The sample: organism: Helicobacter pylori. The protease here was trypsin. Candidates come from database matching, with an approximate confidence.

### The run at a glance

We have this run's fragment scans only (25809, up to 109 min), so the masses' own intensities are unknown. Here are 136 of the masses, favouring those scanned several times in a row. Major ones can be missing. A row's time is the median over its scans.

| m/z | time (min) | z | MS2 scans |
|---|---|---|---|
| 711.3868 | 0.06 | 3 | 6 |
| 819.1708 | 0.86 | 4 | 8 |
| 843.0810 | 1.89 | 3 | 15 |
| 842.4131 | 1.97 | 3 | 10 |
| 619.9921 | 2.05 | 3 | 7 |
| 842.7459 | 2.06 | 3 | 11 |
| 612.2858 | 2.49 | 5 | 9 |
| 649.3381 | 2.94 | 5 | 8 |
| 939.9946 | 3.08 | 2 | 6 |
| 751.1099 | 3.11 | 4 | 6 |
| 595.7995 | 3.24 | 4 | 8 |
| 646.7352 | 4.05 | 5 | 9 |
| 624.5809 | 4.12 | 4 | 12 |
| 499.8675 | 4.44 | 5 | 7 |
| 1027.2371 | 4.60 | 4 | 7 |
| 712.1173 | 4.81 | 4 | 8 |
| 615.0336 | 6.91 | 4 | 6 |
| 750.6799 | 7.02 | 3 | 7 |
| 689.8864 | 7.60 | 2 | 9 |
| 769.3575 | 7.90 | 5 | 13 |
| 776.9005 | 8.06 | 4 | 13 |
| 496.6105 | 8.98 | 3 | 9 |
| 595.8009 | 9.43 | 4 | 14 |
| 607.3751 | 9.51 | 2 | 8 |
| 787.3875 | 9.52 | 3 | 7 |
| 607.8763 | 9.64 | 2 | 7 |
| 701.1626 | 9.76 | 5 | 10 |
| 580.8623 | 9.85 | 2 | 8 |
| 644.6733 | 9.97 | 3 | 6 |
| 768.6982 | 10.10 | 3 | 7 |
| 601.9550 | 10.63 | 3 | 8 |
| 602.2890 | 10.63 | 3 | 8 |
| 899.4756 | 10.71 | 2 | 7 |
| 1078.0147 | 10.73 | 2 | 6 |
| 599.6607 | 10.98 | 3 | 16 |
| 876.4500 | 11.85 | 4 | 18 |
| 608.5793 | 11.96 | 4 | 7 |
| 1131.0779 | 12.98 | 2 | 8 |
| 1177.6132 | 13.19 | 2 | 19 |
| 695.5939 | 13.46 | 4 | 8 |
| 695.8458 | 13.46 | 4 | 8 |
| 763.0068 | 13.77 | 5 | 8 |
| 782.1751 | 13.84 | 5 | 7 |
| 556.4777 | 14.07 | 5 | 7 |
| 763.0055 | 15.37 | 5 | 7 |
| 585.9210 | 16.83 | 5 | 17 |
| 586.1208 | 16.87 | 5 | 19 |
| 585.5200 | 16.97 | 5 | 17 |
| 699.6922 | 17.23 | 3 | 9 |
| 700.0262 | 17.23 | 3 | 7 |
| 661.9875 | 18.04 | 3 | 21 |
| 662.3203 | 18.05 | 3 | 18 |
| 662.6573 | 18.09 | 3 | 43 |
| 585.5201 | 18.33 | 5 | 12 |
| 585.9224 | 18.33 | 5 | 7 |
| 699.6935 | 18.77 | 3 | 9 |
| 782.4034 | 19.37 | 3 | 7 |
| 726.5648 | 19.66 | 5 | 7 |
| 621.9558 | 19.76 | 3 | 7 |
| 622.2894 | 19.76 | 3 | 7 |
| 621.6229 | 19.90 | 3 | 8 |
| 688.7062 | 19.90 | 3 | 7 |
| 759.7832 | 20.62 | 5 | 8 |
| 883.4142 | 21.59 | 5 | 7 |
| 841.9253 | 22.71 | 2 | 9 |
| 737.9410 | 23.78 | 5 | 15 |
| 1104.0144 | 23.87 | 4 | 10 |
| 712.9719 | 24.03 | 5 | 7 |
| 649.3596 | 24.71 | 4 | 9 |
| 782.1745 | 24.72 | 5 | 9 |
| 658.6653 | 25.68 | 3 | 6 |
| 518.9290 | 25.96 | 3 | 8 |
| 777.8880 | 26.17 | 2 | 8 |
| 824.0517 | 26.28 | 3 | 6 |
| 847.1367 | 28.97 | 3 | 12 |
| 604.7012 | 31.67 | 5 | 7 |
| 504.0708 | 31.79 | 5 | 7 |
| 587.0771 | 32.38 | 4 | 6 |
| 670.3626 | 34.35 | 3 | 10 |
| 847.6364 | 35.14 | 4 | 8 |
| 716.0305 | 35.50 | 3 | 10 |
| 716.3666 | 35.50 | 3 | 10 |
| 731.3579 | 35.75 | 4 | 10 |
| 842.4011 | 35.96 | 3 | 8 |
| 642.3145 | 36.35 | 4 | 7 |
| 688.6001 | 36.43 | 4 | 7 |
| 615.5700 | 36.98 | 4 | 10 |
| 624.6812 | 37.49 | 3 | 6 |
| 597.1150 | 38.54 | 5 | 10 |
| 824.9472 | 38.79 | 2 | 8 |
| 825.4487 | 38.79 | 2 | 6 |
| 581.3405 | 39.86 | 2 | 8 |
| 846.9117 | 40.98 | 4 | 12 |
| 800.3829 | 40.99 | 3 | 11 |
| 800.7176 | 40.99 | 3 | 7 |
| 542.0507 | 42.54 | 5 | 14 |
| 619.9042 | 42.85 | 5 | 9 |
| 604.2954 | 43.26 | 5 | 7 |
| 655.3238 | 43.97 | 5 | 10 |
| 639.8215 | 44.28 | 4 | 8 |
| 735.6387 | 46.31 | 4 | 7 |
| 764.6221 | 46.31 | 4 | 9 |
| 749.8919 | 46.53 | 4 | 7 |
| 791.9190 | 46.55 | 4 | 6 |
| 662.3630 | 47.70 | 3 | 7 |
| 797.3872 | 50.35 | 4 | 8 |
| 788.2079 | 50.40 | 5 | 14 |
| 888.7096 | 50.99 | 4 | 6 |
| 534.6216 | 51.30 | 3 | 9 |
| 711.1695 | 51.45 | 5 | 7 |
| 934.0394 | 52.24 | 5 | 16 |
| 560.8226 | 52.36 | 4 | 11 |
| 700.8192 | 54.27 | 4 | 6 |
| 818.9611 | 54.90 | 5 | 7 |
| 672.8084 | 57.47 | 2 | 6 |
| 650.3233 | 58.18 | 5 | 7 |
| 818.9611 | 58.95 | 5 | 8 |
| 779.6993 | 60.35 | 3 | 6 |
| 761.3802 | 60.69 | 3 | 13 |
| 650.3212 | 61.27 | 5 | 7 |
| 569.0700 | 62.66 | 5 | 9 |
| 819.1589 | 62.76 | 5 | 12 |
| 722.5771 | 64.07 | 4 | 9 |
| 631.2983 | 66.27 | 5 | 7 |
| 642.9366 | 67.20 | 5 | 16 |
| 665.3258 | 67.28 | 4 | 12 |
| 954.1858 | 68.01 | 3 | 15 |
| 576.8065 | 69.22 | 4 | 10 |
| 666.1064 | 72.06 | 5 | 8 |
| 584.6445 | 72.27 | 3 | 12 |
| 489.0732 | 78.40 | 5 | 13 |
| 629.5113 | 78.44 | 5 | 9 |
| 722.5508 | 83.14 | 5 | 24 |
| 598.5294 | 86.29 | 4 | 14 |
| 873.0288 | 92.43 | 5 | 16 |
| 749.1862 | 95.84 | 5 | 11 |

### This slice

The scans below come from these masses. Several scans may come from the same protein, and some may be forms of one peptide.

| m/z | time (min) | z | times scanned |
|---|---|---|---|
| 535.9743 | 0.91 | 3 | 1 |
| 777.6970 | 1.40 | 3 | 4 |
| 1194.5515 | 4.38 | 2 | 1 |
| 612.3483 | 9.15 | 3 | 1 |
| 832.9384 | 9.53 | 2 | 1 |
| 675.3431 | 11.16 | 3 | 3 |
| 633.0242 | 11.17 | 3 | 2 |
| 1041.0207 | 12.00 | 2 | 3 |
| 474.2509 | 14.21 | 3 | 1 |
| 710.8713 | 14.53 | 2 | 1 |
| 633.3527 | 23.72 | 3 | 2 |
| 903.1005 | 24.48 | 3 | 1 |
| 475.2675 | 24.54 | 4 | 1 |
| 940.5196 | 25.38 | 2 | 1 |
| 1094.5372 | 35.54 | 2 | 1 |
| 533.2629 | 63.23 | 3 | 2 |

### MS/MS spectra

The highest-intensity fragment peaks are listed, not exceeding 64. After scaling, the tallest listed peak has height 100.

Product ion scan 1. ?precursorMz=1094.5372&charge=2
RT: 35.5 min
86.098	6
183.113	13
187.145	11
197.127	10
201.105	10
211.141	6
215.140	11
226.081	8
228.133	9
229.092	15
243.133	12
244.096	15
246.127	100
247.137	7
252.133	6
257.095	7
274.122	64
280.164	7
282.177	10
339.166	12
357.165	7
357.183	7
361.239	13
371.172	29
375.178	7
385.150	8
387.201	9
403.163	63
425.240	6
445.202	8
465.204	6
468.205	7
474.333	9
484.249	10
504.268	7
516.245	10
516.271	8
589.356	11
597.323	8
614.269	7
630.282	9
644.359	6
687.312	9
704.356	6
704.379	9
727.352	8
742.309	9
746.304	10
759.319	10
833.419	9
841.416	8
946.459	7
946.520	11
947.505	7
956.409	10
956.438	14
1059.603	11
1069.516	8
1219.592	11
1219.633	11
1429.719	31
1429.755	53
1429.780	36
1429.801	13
Fragment assignments: 361.239 y3, 474.333 y4, 589.356 y5, 704.379 y6, 833.419 y7, 946.520 y8, 1059.603 y9, 1219.633 y10, 1429.755 y12, 274.122 b2, 403.163 b3, 516.245 b4, 630.282 b5, 759.319 b6, 385.150 b3-H2O, 742.309 b6-NH3, 246.127 a2, 187.145 internal IT-CO, 197.127 internal IT-H2O, 211.141 internal PI, 215.140 internal IT, 228.133 internal LN, 243.133 internal IE, 371.172 internal PIC[Carbamidomethyl], 86.098 imm(L/I)
Candidate: C[Carbamidomethyl]IELNEPIC[Carbamidomethyl]ILEDDITLK (99%)

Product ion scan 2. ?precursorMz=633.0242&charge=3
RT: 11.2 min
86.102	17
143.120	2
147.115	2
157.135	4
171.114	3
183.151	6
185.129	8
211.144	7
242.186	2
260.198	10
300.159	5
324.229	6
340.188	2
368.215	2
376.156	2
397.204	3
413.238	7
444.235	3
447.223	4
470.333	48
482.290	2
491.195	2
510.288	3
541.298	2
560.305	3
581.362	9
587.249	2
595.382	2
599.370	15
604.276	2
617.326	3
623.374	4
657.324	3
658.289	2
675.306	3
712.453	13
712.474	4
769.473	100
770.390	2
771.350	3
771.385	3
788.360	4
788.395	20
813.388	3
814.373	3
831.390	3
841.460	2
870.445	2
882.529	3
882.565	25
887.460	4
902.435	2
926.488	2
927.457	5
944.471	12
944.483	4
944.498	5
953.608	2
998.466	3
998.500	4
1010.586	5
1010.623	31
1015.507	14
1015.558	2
Fragment assignments: 147.115 y1, 260.198 y2, 470.333 y4, 599.370 y5, 712.453 y6, 769.473 y7, 882.565 y8, 953.608 y9, 1010.623 y10, 185.129 b2, 413.238 b4, 560.305 b5, 617.326 b6, 788.395 b8, 887.460 b9, 944.483 b10, 1015.507 b11, 242.186 y2-H2O, 581.362 y5-H2O, 770.390 b8-H2O, 870.445 b9-NH3, 926.488 b10-H2O, 927.457 b10-NH3, 998.500 b11-NH3, 157.135 a2, 171.114 internal LG, 183.151 internal PI-CO, 211.144 internal PI, 324.229 internal PIL, 340.188 internal LEP, 397.204 internal GLEP, 447.223 internal ALDF
Candidate: IALDFGNGVGALGLEPILK (99%)

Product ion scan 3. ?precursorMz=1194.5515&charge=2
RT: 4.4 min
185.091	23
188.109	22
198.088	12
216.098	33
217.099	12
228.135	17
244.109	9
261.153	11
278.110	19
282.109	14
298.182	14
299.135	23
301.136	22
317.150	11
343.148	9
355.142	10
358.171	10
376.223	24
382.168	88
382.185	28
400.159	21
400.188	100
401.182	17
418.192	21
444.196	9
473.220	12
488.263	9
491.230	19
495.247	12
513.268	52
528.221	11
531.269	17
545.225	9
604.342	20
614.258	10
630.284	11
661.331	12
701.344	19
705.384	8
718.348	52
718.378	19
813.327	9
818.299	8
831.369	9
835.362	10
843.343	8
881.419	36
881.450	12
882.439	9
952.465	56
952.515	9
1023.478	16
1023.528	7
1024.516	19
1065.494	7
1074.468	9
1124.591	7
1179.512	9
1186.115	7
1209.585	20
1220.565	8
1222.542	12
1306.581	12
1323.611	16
Fragment assignments: 376.223 y3, 604.342 y5, 718.378 y6, 881.450 y7, 952.465 y8, 1023.528 y9, 1209.585 y10, 1323.611 y11, 216.098 b2, 317.150 b3, 418.192 b4, 531.269 b5, 1065.494 b10, 701.344 y6-NH3, 1306.581 y11-NH3, 198.088 b2-H2O, 299.135 b3-H2O, 400.188 b4-H2O, 513.268 b5-H2O, 228.135 internal NL, 244.109 internal GW
Candidate: [Carbamidomethyl]-SATTLFGSGWNWAAYNLDTQK (75%)

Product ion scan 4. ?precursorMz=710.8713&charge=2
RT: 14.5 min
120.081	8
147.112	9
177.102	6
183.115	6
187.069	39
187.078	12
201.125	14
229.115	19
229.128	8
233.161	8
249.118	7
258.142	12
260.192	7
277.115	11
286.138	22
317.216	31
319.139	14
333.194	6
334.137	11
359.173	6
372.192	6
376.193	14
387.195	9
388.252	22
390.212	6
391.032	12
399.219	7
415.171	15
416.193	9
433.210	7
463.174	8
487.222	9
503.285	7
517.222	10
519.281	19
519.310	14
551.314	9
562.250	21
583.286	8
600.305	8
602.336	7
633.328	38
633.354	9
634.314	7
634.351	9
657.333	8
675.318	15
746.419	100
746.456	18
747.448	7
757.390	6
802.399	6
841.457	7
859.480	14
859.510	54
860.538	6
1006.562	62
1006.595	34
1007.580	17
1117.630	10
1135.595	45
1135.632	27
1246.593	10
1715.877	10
Fragment assignments: 147.112 y1, 260.192 y2, 317.216 y3, 388.252 y4, 633.328 y6, 746.419 y7, 859.510 y8, 1006.562 y9, 1135.632 y10, 187.069 b2, 286.138 b3, 562.250 b5, 675.318 b6, 657.333 b6-H2O, 258.142 a3, 229.115 internal EV, 277.115 internal EF, 359.173 internal LNM, 503.285 internal EFIL, 120.081 imm(F)
Candidate: GEVEFILNMAGLK (99%)

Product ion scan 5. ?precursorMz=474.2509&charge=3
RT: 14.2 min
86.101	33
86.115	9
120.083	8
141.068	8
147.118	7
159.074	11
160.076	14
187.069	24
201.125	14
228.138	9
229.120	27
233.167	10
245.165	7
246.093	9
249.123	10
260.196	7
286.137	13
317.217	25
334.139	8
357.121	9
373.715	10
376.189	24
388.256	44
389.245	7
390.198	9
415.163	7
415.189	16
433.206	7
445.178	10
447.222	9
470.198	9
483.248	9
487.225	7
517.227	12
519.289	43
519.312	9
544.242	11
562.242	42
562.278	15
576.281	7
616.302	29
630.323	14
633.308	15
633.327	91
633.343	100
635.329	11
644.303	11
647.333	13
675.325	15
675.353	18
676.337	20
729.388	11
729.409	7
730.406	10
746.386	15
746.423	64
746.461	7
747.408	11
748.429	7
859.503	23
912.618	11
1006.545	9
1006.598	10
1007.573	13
Same neutral mass as scan 4, at another charge and at about the same time. The peaks in common include scan 4's b5, b6, y2, y3, y4, y6, y7 and y8.
Fragment assignments: 260.196 y2, 317.217 y3, 388.256 y4, 519.289 y5, 633.343 y6, 746.423 y7, 373.715 y7++, 859.503 y8, 187.069 b2, 286.137 b3, 415.189 b4, 562.242 b5, 675.325 b6, 616.302 y6-NH3, 729.388 y7-NH3, 544.242 b5-H2O, 159.074 a2, 390.198 internal EFI, 120.083 imm(F)
Candidate: GEVEFILNMAGLK (99%)

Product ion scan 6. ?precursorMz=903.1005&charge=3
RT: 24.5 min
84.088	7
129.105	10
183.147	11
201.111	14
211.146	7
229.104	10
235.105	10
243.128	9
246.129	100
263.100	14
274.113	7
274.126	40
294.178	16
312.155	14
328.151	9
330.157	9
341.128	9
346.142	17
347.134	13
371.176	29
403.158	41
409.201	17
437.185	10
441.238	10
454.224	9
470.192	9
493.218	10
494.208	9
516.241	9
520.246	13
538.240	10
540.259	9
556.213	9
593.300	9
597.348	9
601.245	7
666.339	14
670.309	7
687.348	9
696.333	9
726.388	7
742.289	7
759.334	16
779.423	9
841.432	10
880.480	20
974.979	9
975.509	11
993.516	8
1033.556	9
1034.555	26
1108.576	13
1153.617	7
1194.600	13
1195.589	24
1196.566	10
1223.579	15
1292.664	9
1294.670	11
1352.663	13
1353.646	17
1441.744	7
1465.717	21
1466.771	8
Compared with scan 1, the neutral mass is about 519.22 Da heavier. The peaks in common include scan 1's b2, b3, b4 and b6. Shifted by that mass: scan 1's y5 to 1108.576 (y9 here), y6 to 1223.579 (y10 here), y7 to 1352.663 (y11 here), y8 to 1465.717 (y12 here).
Fragment assignments: 294.178 y2, 409.201 y3, 538.240 y4, 666.339 y5, 779.423 y6, 880.480 y7, 1108.576 y9, 1223.579 y10, 1352.663 y11, 1465.717 y12, 974.979 y16++, 274.126 b2, 403.158 b3, 516.241 b4, 759.334 b6, 520.246 y4-H2O, 742.289 b6-NH3, 246.129 a2, 454.224 internal LNEP
Candidate: C[Carbamidomethyl]IELNEPIC[Carbamidomethyl]ILEDDITLKEDFK (99%)

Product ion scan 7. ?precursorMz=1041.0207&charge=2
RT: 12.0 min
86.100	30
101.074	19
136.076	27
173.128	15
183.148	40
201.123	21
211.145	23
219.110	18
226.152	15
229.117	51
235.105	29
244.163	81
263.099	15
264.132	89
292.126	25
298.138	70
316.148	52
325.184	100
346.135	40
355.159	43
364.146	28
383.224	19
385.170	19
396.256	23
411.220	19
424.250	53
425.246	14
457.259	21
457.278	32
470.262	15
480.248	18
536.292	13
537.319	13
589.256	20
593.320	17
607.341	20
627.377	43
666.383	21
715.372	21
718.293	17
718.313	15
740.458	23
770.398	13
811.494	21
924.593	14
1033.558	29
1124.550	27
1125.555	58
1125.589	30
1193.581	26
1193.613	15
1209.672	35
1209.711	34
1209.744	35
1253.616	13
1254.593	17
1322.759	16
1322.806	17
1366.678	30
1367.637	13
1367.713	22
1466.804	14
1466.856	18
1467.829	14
Fragment assignments: 607.341 y5, 770.398 y6, 1124.550 y9, 1253.616 y10, 1366.678 y11, 292.126 b2, 715.372 b6, 264.132 a2, 136.076 imm(Y)
Candidate: [Carbamidomethyl]-AYPLNVLEPEQYAELFK (35%)

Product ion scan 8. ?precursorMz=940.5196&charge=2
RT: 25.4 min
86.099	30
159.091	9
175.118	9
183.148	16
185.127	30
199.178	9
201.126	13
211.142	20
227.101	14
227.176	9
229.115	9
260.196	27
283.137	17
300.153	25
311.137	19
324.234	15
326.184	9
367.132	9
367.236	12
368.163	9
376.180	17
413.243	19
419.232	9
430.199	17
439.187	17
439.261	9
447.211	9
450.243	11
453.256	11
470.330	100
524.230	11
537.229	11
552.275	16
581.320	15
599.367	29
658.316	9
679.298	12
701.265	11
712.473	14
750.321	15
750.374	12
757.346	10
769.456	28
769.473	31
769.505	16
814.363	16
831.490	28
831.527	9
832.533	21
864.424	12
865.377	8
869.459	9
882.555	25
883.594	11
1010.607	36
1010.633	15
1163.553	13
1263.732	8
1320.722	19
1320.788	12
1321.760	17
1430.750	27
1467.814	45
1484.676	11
Against scan 2, this peptide measures about 17.03 Da lighter. Shared peaks include that scan's b2, b4, y2, y4, y5, y7, y8 and y10.
Fragment assignments: 260.196 y2, 470.330 y4, 599.367 y5, 712.473 y6, 769.473 y7, 882.555 y8, 1010.633 y10, 1263.732 y13, 1467.814 y15, 185.127 b2, 413.243 b4, 300.153 internal ALD, 86.099 imm(L/I)
Candidate: IALDFGN[Ammonia-loss]GVGALGLEPILK (70%)

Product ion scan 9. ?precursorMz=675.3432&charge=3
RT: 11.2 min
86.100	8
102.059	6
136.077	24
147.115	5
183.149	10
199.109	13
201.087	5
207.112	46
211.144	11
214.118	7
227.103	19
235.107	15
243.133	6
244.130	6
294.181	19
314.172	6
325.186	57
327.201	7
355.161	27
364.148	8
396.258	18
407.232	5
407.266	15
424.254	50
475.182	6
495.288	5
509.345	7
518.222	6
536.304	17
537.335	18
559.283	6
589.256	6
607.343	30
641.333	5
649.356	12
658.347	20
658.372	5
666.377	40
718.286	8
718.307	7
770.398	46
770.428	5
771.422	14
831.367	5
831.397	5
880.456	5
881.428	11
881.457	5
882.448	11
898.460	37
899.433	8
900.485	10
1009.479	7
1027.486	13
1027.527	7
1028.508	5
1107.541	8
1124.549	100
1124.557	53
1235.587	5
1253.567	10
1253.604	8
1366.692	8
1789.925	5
Fragment assignments: 147.115 y1, 294.181 y2, 407.266 y3, 536.304 y4, 607.343 y5, 770.398 y6, 898.460 y7, 1027.527 y8, 1124.557 y9, 1253.604 y10, 1366.692 y11, 1789.925 y15, 235.107 b2, 559.283 b5, 658.347 b6, 900.485 b8, 880.456 y7-H2O, 881.428 y7-NH3, 1009.479 y8-H2O, 1107.541 y9-NH3, 1235.587 y10-H2O, 641.333 b6-NH3, 207.112 a2, 183.149 internal PL-CO, 199.109 internal EP-CO, 201.087 internal AE, 211.144 internal PL, 214.118 internal NV, 227.103 internal EP, 243.133 internal LE, 314.172 internal AEL, 325.186 internal PLN, 327.201 internal LNV, 355.161 internal PEQ, 364.148 internal YAE, 424.254 internal PLNV, 518.222 internal PEQY, 537.335 internal PLNVL, 589.256 internal PEQYA, 666.377 internal PLNVLE, 718.307 internal PEQYAE, 136.077 imm(Y), 881.457 y7-H2O iso1
Candidate: AYPLNVLEPEQYAELFK (99%)

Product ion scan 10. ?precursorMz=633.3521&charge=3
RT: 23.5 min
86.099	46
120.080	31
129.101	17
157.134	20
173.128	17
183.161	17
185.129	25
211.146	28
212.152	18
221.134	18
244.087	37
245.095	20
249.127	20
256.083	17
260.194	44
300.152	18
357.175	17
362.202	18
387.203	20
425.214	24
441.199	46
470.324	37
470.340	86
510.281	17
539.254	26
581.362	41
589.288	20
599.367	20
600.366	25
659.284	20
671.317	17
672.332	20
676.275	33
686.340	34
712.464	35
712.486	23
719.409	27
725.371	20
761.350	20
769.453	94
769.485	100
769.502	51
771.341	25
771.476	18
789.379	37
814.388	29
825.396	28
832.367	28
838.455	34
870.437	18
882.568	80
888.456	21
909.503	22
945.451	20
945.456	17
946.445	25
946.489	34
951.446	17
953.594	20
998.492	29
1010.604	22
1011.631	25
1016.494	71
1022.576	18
Compared with scan 2, the neutral mass is about 0.98 Da heavier. Recurring here: that scan's b2, y2, y4, y5, y6, y7, y8 and y9. Shifted by that mass: that scan's b8 to 789.379, b9 to 888.456, b10 to 945.456, b11 to 1016.494.
Fragment assignments: 260.194 y2, 470.340 y4, 599.367 y5, 712.464 y6, 769.485 y7, 882.568 y8, 953.594 y9, 185.129 b2, 789.379 b8, 888.456 b9, 945.456 b10, 1016.494 b11, 129.101 y1-H2O, 581.362 y5-H2O, 870.437 b9-H2O, 998.492 b11-H2O, 157.134 a2, 86.099 imm(L/I), 120.080 imm(F)
Candidate: IALDFGN[Deamidated]GVGALGLEPILK (85%)

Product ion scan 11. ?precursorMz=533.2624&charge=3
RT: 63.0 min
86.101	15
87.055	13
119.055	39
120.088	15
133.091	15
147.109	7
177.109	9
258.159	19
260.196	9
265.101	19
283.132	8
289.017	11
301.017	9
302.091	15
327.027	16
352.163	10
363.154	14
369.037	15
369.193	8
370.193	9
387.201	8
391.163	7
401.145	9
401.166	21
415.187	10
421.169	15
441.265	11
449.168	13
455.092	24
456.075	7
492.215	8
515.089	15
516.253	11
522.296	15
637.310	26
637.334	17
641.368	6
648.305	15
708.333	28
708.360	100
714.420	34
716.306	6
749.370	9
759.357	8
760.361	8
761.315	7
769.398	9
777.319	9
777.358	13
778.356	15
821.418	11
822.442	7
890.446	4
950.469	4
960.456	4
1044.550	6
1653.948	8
Fragment assignments: 260.196 y2, 522.296 y4, 637.310 y5, 708.360 y6, 950.469 y8, 387.201 b3, 648.305 b5, 777.358 b6, 890.446 b7, 369.193 b3-H2O, 516.253 b4-H2O, 759.357 b6-H2O, 258.159 a2, 391.163 internal FNE, 449.168 internal ADDF, 87.055 imm(N)
Candidate: WVTFNEIADDFLK (99%)

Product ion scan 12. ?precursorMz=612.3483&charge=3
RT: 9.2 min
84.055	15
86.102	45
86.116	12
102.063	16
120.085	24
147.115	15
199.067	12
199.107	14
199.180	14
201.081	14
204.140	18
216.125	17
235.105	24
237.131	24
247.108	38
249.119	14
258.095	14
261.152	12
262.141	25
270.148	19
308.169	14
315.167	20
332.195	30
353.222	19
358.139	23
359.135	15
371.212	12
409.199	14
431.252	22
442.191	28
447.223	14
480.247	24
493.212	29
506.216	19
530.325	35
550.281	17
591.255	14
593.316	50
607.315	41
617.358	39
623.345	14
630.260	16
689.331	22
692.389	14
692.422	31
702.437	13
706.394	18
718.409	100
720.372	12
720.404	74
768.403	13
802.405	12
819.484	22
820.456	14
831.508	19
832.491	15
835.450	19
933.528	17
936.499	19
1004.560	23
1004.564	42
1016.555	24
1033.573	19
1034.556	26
Fragment assignments: 147.115 y1, 332.195 y3, 530.325 y5, 617.358 y6, 718.409 y7, 831.508 y8, 1016.555 y10, 237.131 b2, 308.169 b3, 607.315 b6, 720.404 b7, 819.484 b8, 933.528 b9, 1004.560 b10, 315.167 y3-NH3
Candidate: VHAIEGLVNAITSVVQGK (90%)

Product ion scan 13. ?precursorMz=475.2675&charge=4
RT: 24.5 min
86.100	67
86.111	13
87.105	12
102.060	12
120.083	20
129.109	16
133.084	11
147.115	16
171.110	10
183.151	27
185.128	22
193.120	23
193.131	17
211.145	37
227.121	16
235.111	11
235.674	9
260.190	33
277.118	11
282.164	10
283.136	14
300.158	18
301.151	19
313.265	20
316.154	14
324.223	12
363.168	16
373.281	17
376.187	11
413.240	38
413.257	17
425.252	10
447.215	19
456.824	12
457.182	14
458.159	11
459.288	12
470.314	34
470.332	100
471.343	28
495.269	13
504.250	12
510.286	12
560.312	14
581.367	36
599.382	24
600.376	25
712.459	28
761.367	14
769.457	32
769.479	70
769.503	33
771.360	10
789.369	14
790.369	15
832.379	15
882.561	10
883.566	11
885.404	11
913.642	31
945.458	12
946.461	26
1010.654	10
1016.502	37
Same neutral mass as scan 10, at another charge. Shared peaks include scan 10's b8, b10, b11, y4, y5, y6, y7 and y8.
Fragment assignments: 147.115 y1, 373.281 y3, 470.332 y4, 235.674 y4++, 599.382 y5, 712.459 y6, 769.479 y7, 882.561 y8, 185.128 b2, 413.240 b4, 560.312 b5, 789.369 b8, 945.458 b10, 1016.502 b11, 581.367 y5-H2O, 771.360 b8-H2O, 376.187 internal LDF, 120.083 imm(F), 883.566 y8 iso1
Candidate: IALDFGN[Deamidated]GVGALGLEPILK (90%)

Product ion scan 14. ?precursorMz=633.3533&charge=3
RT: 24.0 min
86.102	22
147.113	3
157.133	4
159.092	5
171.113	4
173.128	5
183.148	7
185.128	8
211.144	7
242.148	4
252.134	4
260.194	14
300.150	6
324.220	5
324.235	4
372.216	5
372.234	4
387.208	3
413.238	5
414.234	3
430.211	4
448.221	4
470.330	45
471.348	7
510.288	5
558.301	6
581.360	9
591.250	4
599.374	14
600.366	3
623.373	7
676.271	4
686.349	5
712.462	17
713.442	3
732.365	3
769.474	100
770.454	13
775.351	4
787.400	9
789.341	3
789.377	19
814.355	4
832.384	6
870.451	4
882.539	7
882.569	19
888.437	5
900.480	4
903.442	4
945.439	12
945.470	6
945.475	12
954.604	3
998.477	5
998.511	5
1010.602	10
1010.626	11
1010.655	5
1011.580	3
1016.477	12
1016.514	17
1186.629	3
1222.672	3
The same neutral mass as scan 13, at another charge. Shared peaks include scan 13's b10, b11, y1, y4, y5, y6, y7 and y8.
Fragment assignments: 147.113 y1, 260.194 y2, 470.330 y4, 599.374 y5, 712.462 y6, 769.474 y7, 882.569 y8, 1010.626 y10, 185.128 b2, 413.238 b4, 732.365 b7, 789.377 b8, 888.437 b9, 945.470 b10, 1016.514 b11, 1186.629 b13, 581.360 y5-H2O, 870.451 b9-H2O, 998.511 b11-H2O, 157.133 a2, 171.113 internal LG, 183.148 internal PI-CO, 211.144 internal PI, 242.148 internal GAL
Candidate: IALDFGN[Deamidated]GVGALGLEPILK (95%)

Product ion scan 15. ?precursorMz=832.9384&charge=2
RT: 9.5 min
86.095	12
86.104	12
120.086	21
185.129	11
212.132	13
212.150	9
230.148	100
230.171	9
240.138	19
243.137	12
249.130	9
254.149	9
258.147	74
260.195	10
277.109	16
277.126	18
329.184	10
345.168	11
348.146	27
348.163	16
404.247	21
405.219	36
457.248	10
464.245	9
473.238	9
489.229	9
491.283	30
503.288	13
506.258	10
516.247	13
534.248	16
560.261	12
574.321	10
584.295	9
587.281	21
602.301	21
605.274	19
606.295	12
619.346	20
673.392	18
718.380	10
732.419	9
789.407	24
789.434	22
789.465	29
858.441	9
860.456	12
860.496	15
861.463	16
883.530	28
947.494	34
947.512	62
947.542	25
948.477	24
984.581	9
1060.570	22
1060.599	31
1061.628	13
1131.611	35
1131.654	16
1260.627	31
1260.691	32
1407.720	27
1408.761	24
Fragment assignments: 260.195 y2, 404.247 y4, 491.283 y5, 619.346 y6, 732.419 y7, 789.434 y8, 860.496 y9, 947.512 y10, 1060.599 y11, 1131.654 y12, 1260.691 y13, 1407.720 y14, 258.147 b2, 405.219 b3, 534.248 b4, 718.380 b6, 240.138 b2-H2O, 516.247 b4-H2O, 587.281 b5-H2O, 858.441 b8-H2O, 230.148 a2, 506.258 a4, 185.129 internal AL, 329.184 internal LQS, 86.095 imm(L/I)
Candidate: [Carbamidomethyl]-SLFEALSAGLQSSGLK (65%)

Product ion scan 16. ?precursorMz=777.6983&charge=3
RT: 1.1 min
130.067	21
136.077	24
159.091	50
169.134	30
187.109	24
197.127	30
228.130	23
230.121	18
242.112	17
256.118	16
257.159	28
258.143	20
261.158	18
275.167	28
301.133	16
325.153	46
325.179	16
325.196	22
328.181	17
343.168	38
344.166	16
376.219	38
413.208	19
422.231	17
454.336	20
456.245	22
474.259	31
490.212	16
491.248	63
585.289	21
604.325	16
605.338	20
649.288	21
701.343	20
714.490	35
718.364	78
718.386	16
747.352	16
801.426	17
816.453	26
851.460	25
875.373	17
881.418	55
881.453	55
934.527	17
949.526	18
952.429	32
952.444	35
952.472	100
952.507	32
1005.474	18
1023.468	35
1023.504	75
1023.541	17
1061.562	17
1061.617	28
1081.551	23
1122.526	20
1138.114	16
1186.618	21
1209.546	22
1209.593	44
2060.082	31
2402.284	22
Fragment assignments: 275.167 y2, 376.219 y3, 491.248 y4, 604.325 y5, 718.364 y6, 881.453 y7, 952.472 y8, 1023.504 y9, 1209.593 y10, 474.259 b5, 1122.526 b11, 257.159 y2-H2O, 258.143 y2-NH3, 701.343 y6-NH3, 242.112 b3-H2O, 343.168 b4-H2O, 456.245 b5-H2O, 261.158 internal LF, 136.077 imm(Y), 159.091 imm(W)
Candidate: SATTLFGSGWNWAAYNLDTQK (99%)

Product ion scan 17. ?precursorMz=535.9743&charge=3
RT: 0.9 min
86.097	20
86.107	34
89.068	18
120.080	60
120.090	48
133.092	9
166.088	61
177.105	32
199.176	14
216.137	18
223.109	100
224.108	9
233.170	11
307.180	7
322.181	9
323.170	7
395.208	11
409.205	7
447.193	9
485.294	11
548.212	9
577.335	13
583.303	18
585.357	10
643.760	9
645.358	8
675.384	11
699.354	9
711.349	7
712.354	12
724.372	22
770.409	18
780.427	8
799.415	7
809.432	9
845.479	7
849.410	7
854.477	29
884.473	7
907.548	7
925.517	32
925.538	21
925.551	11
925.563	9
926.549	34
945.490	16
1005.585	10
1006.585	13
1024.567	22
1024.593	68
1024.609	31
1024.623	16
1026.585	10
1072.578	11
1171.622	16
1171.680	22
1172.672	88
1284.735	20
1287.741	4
Fragment assignments: 166.088 y1, 223.109 y2, 322.181 y3, 925.538 b9, 1024.609 b10, 1171.680 b11, 1284.735 b12, 907.548 b9-H2O, 1006.585 b10-H2O, 577.335 b11-H2O++, 86.097 imm(L/I), 120.080 imm(F)
Candidate: LLSKPESVAVFIVGF (90%)

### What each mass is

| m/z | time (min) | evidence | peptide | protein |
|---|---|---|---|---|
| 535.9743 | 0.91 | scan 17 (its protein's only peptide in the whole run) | LLSKPESVAVFIVGF | HaeIII family restriction endonuclease (A0ABD7CDD4) (rests on one peptide) |
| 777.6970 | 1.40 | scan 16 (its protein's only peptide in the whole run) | SATTLFGSGWNWAAYNLDTQK | sodB (rests on one peptide) |
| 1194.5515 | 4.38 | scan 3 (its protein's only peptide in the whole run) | [Carbamidomethyl]-SATTLFGSGWNWAAYNLDTQK (uncertain) | sodB, if the peptide is right (rests on one peptide) |
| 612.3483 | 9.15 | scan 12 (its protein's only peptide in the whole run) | VHAIEGLVNAITSVVQGK | Na+/H+ antiporter family protein (A0AAW8XED8) (rests on one peptide) |
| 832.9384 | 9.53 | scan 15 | [Carbamidomethyl]-SLFEALSAGLQSSGLK (uncertain) | Phosphomannomutase/phosphoglucomutase (A0AAE7TRK4), if the peptide is right |
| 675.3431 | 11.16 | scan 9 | AYPLNVLEPEQYAELFK | Enoyl-ACP reductase (A0A1Q4N084) |
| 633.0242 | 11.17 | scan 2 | IALDFGNGVGALGLEPILK | Phosphomannomutase/phosphoglucomutase (A0AAE7TRK4) |
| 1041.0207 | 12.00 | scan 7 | [Carbamidomethyl]-AYPLNVLEPEQYAELFK (only a guess) | Enoyl-ACP reductase (A0A1Q4N084), if the peptide is right |
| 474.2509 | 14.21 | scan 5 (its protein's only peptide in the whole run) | GEVEFILNMAGLK | Uncharacterized protein (A0A2L2I3Y6) (rests on one peptide) |
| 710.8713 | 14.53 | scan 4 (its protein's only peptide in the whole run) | GEVEFILNMAGLK | Uncharacterized protein (A0A2L2I3Y6) (rests on one peptide) |
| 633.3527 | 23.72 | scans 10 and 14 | IALDFGN[Deamidated]GVGALGLEPILK | Phosphomannomutase/phosphoglucomutase (A0AAE7TRK4) |
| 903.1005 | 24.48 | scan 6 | C[Carbamidomethyl]IELNEPIC[Carbamidomethyl]ILEDDITLKEDFK | Lipooligosaccharide 5G8 epitope biosynthesis-associated protein (Lex2B) (A0AB36KMQ1) |
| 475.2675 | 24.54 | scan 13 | IALDFGN[Deamidated]GVGALGLEPILK | Phosphomannomutase/phosphoglucomutase (A0AAE7TRK4) |
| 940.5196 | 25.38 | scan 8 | IALDFGN[Ammonia-loss]GVGALGLEPILK (uncertain) | Phosphomannomutase/phosphoglucomutase (A0AAE7TRK4), if the peptide is right |
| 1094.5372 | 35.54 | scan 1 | C[Carbamidomethyl]IELNEPIC[Carbamidomethyl]ILEDDITLK | Lipooligosaccharide 5G8 epitope biosynthesis-associated protein (Lex2B) (A0AB36KMQ1) |
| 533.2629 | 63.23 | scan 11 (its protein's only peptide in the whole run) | WVTFNEIADDFLK | pgdA (rests on one peptide) |

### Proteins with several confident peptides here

- Scans 1 and 6: 2 peptides of Lipooligosaccharide 5G8 epitope biosynthesis-associated protein (Lex2B) (B0X41_02535, A0AB36KMQ1). These scans cover residues 114-135 of its 273 residues.